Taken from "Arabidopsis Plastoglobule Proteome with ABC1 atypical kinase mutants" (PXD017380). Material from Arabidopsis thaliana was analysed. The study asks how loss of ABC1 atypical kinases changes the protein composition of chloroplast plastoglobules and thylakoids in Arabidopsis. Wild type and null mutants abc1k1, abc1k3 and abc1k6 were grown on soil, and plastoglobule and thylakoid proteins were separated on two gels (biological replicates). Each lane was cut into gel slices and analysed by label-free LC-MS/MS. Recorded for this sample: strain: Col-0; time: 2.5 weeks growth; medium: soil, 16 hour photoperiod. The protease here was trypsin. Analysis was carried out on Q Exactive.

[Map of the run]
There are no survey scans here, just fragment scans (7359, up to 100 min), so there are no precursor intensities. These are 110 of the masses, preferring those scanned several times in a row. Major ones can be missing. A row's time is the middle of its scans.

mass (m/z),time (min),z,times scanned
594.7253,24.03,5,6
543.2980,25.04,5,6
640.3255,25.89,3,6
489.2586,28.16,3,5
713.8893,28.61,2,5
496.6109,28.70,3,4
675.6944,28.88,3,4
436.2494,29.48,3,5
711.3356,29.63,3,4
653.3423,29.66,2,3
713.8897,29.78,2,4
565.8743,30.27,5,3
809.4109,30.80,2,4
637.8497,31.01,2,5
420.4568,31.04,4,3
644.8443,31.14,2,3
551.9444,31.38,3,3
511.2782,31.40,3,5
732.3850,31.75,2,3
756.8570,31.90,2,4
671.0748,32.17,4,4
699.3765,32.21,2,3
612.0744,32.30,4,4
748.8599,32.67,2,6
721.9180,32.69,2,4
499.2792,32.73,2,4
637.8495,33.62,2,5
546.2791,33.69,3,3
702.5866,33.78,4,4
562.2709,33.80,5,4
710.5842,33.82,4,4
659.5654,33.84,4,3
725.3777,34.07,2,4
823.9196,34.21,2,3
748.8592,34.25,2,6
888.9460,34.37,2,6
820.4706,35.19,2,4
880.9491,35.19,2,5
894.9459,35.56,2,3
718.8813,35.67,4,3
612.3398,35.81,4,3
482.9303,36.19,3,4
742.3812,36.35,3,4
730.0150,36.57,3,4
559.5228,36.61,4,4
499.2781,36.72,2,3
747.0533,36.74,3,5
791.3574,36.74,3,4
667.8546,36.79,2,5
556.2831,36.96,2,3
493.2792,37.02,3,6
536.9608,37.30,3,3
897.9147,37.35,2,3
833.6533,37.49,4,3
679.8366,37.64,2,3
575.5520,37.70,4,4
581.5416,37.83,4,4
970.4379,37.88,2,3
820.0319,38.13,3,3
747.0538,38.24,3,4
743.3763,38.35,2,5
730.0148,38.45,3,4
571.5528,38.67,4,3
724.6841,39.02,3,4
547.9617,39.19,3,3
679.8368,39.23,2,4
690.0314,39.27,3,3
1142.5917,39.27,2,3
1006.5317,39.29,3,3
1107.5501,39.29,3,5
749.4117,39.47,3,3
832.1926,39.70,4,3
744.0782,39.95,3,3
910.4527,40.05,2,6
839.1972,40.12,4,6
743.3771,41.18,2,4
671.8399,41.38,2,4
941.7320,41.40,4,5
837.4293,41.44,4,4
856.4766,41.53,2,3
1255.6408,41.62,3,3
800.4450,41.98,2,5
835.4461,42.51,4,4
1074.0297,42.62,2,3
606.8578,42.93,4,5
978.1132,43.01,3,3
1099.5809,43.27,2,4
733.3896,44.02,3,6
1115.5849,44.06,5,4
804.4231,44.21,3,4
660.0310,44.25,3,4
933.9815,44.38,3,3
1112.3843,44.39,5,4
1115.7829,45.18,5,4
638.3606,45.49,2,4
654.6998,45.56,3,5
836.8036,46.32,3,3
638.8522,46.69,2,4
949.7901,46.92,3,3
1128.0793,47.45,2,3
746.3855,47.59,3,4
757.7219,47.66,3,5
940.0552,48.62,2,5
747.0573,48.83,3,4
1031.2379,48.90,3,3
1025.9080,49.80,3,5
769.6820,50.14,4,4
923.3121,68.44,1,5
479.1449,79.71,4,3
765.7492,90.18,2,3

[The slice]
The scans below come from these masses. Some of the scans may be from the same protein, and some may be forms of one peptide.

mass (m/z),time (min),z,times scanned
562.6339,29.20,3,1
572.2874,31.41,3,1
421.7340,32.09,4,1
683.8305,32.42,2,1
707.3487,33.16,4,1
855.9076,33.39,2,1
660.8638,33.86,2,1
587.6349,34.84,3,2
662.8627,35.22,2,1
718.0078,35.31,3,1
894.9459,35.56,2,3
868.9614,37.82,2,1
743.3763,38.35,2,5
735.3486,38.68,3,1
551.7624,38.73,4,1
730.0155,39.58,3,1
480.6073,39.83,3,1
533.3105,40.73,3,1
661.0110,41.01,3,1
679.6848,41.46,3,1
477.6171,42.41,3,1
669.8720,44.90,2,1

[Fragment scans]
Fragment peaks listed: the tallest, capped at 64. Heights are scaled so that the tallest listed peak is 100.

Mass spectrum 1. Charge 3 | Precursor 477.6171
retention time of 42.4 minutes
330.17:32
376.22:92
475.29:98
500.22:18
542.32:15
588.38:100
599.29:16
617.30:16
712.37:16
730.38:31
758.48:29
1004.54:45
Ions assigned:
376.22  y4
475.29  y5
588.38  y6
758.48  y8
1004.54  y10
542.32  b5
730.38  b7
712.37  b7-H2O
330.17  int TLD
Best hit: VITLDMGLLVAGTK
P(correct): 99%
Protein: Chaperone protein ClpC1, chloroplastic (CLPC1, Q9FI56) (or a close relative)

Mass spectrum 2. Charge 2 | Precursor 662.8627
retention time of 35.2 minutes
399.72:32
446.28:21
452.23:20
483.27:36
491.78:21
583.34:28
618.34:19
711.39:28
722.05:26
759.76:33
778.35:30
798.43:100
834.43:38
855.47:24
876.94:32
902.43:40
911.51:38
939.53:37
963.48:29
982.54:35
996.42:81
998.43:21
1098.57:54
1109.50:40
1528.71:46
Ions assigned: nothing assigned
Best hit: not identified

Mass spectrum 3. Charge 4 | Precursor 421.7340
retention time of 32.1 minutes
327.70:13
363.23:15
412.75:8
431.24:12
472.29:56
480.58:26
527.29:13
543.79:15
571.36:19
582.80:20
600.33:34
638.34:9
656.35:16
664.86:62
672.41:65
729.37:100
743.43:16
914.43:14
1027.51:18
Ions assigned:
431.24  y3
543.79  y8 2+
600.33  y9 2+
664.86  y10 2+
729.37  y11 2+
527.29  y4-NH3
656.35  y5-NH3
Best hit: IIEEIRQEELHFK
P(correct): 90%
Protein: Alanine--tRNA ligase, chloroplastic/mitochondrial (EMB86, Q9FFC7)

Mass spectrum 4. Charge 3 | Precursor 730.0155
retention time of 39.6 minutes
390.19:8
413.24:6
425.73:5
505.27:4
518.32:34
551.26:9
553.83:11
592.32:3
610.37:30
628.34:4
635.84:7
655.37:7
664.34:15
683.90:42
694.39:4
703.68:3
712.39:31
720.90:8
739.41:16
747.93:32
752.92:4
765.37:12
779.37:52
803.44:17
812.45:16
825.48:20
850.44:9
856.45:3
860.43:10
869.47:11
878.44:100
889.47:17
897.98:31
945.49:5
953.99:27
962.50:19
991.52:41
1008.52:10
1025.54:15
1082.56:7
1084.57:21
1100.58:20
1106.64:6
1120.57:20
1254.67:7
Ions assigned:
518.32  y4
655.37  y5
712.39  y6
825.48  y7
413.24  y7 2+
1100.58  y9
635.84  y11 2+
720.90  y13 2+
Best hit: AGSMDNGDGIAVGW[Dioxidation]LGHPVFR
P(correct): 40%
Protein: Photosystem II CP47 reaction center protein (psbB, P56777), if the peptide is right

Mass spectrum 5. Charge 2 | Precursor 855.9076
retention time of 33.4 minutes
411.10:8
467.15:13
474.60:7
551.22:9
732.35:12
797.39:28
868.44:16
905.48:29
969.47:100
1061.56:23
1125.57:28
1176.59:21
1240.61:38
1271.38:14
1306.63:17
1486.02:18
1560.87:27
Ions assigned:
797.39  y6
868.44  y7
969.47  y8
1125.57  y10
1240.61  y11
905.48  y8-CH4SO
1061.56  y10-CH4SO
Best hit: VAGNEDGVTAFQM[Oxidation]DIK
P(correct): 90%
Protein: Polyribonucleotide nucleotidyltransferase 1, chloroplastic (PNP1, Q8GZQ3)

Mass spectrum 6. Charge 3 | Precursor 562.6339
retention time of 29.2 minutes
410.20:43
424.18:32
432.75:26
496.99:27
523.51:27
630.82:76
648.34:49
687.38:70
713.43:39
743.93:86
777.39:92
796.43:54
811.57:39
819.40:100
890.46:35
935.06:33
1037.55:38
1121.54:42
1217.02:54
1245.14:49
Ions assigned:
648.34  y6
777.39  y7
890.46  y8
796.43  b8
Best hit: VKPSSPAELESLM[Oxidation]GPK
P(correct): 55%
Protein: Glycine cleavage system H protein 1, mitochondrial (GDH1, P25855), if the peptide is right

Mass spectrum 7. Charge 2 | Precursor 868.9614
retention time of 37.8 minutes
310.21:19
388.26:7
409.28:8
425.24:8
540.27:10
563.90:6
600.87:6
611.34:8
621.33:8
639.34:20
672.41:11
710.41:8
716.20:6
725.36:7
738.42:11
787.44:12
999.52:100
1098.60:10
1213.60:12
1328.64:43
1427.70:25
Ions assigned:
388.26  y4
672.41  y7
787.44  y8
999.52  y10
1098.60  y11
1213.60  y12
1328.64  y13
1427.70  y14
310.21  b3
409.28  b4
639.34  b6
738.42  b7
621.33  b6-H2O
710.41  a7
425.24  int PLVD
540.27  int PLVDD
Best hit: VPLVDDVPDN[Deamidated]GNLIGAK
P(correct): 95%
Protein: Alpha-amylase 3, chloroplastic (AMY3, Q94A41)

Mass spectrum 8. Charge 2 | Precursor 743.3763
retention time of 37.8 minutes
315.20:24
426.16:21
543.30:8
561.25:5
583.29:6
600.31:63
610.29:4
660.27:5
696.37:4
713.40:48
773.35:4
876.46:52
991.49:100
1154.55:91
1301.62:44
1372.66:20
Ions assigned:
315.20  y3
600.31  y6
713.40  y7
876.46  y8
991.49  y9
1154.55  y10
1301.62  y11
1372.66  y12
610.29  b5
773.35  b6
583.29  y6-NH3
696.37  y7-NH3
Best hit: LAFYDYIGNNPAK
P(correct): 99%
Protein: Photosystem II CP47 reaction center protein (psbB, P56777)

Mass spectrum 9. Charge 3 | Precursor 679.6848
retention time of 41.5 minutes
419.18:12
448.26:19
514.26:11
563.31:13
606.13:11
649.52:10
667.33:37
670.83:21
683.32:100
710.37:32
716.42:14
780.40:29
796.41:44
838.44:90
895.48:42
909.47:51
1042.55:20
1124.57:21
Ions assigned:
563.31  y5
710.37  y6
838.44  y8
909.47  y9
1124.57  y12
514.26  b4
895.48  b8-H2O
Best hit: IVDWINATSGAAGAFDVTTK
P(correct): 90%
Protein: Alpha-amylase 3, chloroplastic (AMY3, Q94A41)

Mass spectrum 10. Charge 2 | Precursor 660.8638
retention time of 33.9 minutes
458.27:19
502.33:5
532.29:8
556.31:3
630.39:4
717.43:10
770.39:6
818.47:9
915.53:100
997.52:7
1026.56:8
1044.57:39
Ions assigned:
502.33  y4
630.39  y5
717.43  y6
818.47  y7
915.53  y8
458.27  y8 2+
1044.57  y9
1026.56  y9-H2O
Best hit: YLEPTSQLLTR
P(correct): 99%
Protein: Translocase of chloroplast 159, chloroplastic (TOC159, O81283)

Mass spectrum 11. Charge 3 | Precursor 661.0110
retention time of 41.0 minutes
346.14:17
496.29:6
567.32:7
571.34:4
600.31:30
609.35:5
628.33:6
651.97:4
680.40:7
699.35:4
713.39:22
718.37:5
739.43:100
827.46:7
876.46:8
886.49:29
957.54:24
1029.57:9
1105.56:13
Ions assigned:
600.31  y6
713.39  y7
876.46  y8
496.29  b4
609.35  b5
680.40  b6
827.46  b7
1105.56  b9
Best hit: [Formyl]-IPEKLAFYDYIGNNPAK
P(correct): 35%
Protein: Photosystem II CP47 reaction center protein (psbB, P56777), if the peptide is right

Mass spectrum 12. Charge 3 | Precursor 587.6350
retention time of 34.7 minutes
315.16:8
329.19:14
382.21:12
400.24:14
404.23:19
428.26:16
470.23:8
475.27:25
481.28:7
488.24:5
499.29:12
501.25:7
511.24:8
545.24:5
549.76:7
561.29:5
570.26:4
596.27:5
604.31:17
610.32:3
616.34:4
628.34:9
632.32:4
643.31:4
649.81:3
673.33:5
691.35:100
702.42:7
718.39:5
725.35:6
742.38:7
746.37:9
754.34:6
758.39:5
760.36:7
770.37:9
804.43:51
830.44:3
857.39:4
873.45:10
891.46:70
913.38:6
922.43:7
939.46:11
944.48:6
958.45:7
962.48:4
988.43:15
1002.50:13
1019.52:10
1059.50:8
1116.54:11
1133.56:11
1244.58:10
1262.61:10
Ions assigned:
404.23  y3
475.27  y4
604.31  y5
691.35  y6
804.43  y7
891.46  y8
1019.52  y9
1133.56  y10
1262.61  y11
428.26  b5
499.29  b6
628.34  b7
742.38  b8
673.33  y6-H2O
873.45  y8-H2O
1002.50  y9-NH3
501.25  y9-H2O 2+
1116.54  y10-NH3
481.28  b6-H2O
610.32  b7-H2O
725.35  b8-NH3
939.46  b10-H2O
Best hit: VSAGLAENQSLSEAWAK
P(correct): 99%
Protein: Photosystem II CP47 reaction center protein (psbB, P56777)

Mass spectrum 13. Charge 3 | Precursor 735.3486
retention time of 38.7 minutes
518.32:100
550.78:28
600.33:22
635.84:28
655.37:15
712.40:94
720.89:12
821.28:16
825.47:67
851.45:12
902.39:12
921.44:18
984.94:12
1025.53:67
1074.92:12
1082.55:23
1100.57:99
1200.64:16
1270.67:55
Ions assigned:
655.37  y5
712.40  y6
825.47  y7
1100.57  y9
550.78  y9 2+
600.33  y10 2+
1270.67  y11
635.84  y11 2+
720.89  y13 2+
921.44  y17 2+
821.28  b9
Best hit: AGSM[Oxidation]DNGDGIAVGW[Dioxidation]LGHPVFR
P(correct): 40%
Protein: Photosystem II CP47 reaction center protein (psbB, P56777), if the peptide is right

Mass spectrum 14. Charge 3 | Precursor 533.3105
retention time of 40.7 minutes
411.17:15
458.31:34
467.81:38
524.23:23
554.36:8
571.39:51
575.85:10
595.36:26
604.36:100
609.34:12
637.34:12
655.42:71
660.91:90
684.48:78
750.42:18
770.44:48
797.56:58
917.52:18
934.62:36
Ions assigned:
458.31  y4
571.39  y5
684.48  y6
797.56  y7
934.62  y8
467.81  y8 2+
575.85  y10 2+
604.36  y11 2+
660.91  y12 2+
554.36  y5-NH3
595.36  y11-H2O 2+
411.17  int GSEH
Best hit: NYIGSEHLLLGLLR
P(correct): 99%
Protein: Chaperone protein ClpC1, chloroplastic (CLPC1, Q9FI56) (or a close relative)

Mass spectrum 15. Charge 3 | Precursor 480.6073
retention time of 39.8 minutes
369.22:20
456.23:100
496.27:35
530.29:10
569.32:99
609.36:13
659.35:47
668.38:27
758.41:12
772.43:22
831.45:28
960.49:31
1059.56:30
Ions assigned:
456.23  y4
569.32  y5
668.38  y6
831.45  y7
960.49  y8
1059.56  y9
609.36  b6
772.43  b7
496.27  int PAVVE
Best hit: IPAVVEYVLSGHR
P(correct): 99%
Protein: Ribonuclease TUDOR 1 (TSN1, Q8VZG7)

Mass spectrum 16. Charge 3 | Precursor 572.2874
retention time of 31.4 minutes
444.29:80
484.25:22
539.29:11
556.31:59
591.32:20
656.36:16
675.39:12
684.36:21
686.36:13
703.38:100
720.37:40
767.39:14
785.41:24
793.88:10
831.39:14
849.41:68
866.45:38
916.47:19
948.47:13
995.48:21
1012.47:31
Ions assigned:
444.29  y4
591.32  y5
720.37  y6
849.41  y7
1012.47  y8
793.88  y13 2+
556.31  b5
703.38  b6
866.45  b7
995.48  b8
656.36  y6-CH4SO
785.41  y7-CH4SO
831.39  y7-H2O
948.47  y8-CH4SO
539.29  b5-NH3
686.36  b6-NH3
675.39  a6
Best hit: KGLQEFYEEM[Oxidation]PISK
P(correct): 99%
Protein: Alpha-amylase 3, chloroplastic (AMY3, Q94A41)

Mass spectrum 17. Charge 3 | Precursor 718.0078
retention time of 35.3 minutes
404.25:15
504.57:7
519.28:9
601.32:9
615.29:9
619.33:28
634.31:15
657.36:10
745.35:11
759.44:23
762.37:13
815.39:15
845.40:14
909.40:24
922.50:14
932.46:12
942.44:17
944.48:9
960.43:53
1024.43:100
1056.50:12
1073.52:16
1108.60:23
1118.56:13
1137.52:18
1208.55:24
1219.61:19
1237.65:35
Ions assigned:
404.25  y4
519.28  y5
634.31  y6
762.37  y7
909.40  y8
1024.43  y9
1137.52  y10
1208.55  y11
745.35  y7-NH3
960.43  y9-CH4SO
1073.52  y10-CH4SO
Best hit: SIIEESGVEAIDM[Oxidation]QDDGTVK
P(correct): 90%
Protein: Polyribonucleotide nucleotidyltransferase 1, chloroplastic (PNP1, Q8GZQ3)

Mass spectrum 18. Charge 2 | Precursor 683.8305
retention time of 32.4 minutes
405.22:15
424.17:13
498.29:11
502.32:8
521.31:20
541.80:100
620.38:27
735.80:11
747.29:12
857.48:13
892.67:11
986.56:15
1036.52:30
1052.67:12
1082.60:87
Ions assigned:
521.31  y4
620.38  y5
1036.52  y9
747.29  b7
405.22  y3-NH3
Best hit: SDQDDSVVVQFK
P(correct): 90%
Protein: 4-alpha-glucanotransferase DPE2 (DPE2, Q8RXD9)

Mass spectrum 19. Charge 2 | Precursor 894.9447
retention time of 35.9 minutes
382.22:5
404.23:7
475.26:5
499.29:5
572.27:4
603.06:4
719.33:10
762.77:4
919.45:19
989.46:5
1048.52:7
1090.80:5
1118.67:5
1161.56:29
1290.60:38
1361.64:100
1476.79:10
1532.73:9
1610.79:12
Ions assigned:
404.23  y3
475.26  y4
719.33  y6
919.45  y8
1161.56  y10
1290.60  y11
1361.64  y12
499.29  b6
572.27  y10-H2O 2+
Best hit: VSAGLAENQSLS[Formyl]EAWAK
P(correct): 35%
Protein: Photosystem II CP47 reaction center protein (psbB, P56777), if the peptide is right

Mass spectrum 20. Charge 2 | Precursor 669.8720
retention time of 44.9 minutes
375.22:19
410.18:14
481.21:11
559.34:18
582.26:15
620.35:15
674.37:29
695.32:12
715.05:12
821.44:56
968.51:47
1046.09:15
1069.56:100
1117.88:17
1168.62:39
Ions assigned:
375.22  y3
559.34  y5
674.37  y6
821.44  y7
968.51  y8
1069.56  y9
1168.62  y10
481.21  int FFDA
Best hit: AVVTFFDAILDK
P(correct): 99%
Protein: RNA cytidine acetyltransferase 1 (At1g10490, Q9XIK4) (or a close relative)

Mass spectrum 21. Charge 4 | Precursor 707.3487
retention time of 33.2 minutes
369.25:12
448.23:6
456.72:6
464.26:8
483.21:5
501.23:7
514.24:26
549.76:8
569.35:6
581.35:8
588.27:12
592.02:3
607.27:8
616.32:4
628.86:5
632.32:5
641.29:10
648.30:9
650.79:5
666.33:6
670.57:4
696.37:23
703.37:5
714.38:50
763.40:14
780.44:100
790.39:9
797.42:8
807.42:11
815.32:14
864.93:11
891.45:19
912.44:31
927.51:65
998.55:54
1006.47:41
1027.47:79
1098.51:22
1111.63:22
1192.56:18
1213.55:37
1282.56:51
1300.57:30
Ions assigned:
569.35  y5
780.44  y7
927.51  y8
464.26  y8 2+
998.55  y9
1111.63  y10
714.38  y14 2+
807.42  y16 2+
864.93  y17 2+
369.25  b3
581.35  b5
696.37  b6
797.42  b7
912.44  b8
456.72  b8 2+
1027.47  b9
514.24  b9 2+
1098.51  b10
549.76  b10 2+
1213.55  b11
607.27  b11 2+
1300.57  b12
650.79  b12 2+
763.40  y7-NH3
891.45  y18-H2O 2+
1006.47  y20-H2O 2+
1282.56  b12-H2O
Best hit: LVRPDDTDDADSVGDGSLAFPNHVSVK
P(correct): 99%
Protein: Polyribonucleotide nucleotidyltransferase 1, chloroplastic (PNP1, Q8GZQ3)

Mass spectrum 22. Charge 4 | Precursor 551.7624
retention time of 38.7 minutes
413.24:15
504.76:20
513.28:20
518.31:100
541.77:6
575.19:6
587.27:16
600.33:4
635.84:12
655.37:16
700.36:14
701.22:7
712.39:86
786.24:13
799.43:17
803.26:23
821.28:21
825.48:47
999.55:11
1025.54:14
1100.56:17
Ions assigned:
518.31  y4
655.37  y5
712.39  y6
825.48  y7
413.24  y7 2+
1100.56  y9
600.33  y10 2+
635.84  y11 2+
821.28  b9
803.26  b9-H2O
Best hit: AGSM[Oxidation]DNGDGIAVGW[Dioxidation]LGHPVFR
P(correct): 40%
Protein: Photosystem II CP47 reaction center protein (psbB, P56777), if the peptide is right

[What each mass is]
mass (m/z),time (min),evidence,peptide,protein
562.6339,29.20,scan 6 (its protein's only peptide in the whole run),VKPSSPAELESLM[Oxidation]GPK (uncertain),"GDH1, if the peptide is right (rests on one peptide)"
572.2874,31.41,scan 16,KGLQEFYEEM[Oxidation]PISK,AMY3
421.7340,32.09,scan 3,IIEEIRQEELHFK,EMB86
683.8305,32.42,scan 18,SDQDDSVVVQFK,DPE2
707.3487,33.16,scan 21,LVRPDDTDDADSVGDGSLAFPNHVSVK,PNP1
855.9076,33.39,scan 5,VAGNEDGVTAFQM[Oxidation]DIK,PNP1
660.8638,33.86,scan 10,YLEPTSQLLTR,TOC159
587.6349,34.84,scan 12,VSAGLAENQSLSEAWAK,psbB
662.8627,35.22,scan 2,unknown,-
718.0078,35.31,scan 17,SIIEESGVEAIDM[Oxidation]QDDGTVK,PNP1
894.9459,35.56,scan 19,VSAGLAENQSLS[Formyl]EAWAK (only a guess),"psbB, if the peptide is right"
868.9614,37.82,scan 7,VPLVDDVPDN[Deamidated]GNLIGAK,AMY3
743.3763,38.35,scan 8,LAFYDYIGNNPAK,psbB
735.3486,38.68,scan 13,AGSM[Oxidation]DNGDGIAVGW[Dioxidation]LGHPVFR (only a guess),"psbB, if the peptide is right"
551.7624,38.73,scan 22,AGSM[Oxidation]DNGDGIAVGW[Dioxidation]LGHPVFR (only a guess),"psbB, if the peptide is right"
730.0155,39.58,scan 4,AGSMDNGDGIAVGW[Dioxidation]LGHPVFR (only a guess),"psbB, if the peptide is right"
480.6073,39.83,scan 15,IPAVVEYVLSGHR,TSN1
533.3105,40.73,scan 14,NYIGSEHLLLGLLR,CLPC1 (or a close relative)
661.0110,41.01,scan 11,[Formyl]-IPEKLAFYDYIGNNPAK (only a guess),"psbB, if the peptide is right"
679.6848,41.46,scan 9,IVDWINATSGAAGAFDVTTK,AMY3
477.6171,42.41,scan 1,VITLDMGLLVAGTK,CLPC1 (or a close relative)
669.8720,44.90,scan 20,AVVTFFDAILDK,At1g10490 (or a close relative)

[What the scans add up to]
- Scans 1 and 14: 2 peptides of Chaperone protein ClpC1, chloroplastic (CLPC1, Q9FI56). These scans cover residues 194-207 and 333-346 of its 929 residues. Each could also come from a close relative.
- Scans 5, 17 and 21: 3 peptides of Polyribonucleotide nucleotidyltransferase 1, chloroplastic (PNP1, Q8GZQ3). These scans cover residues 65-91, 634-649 and 717-736 of its 922 residues.
- Scans 7, 9 and 16: 3 peptides of Alpha-amylase 3, chloroplastic (AMY3, Q94A41). These scans cover residues 211-227, 257-270 and 714-733 of its 887 residues.
- Scans 8 and 12: 2 peptides of Photosystem II CP47 reaction center protein (psbB, P56777). These scans cover residues 288-304 and 309-321 of its 508 residues. Scans 4, 11, 13, 19 and 22 may belong here too.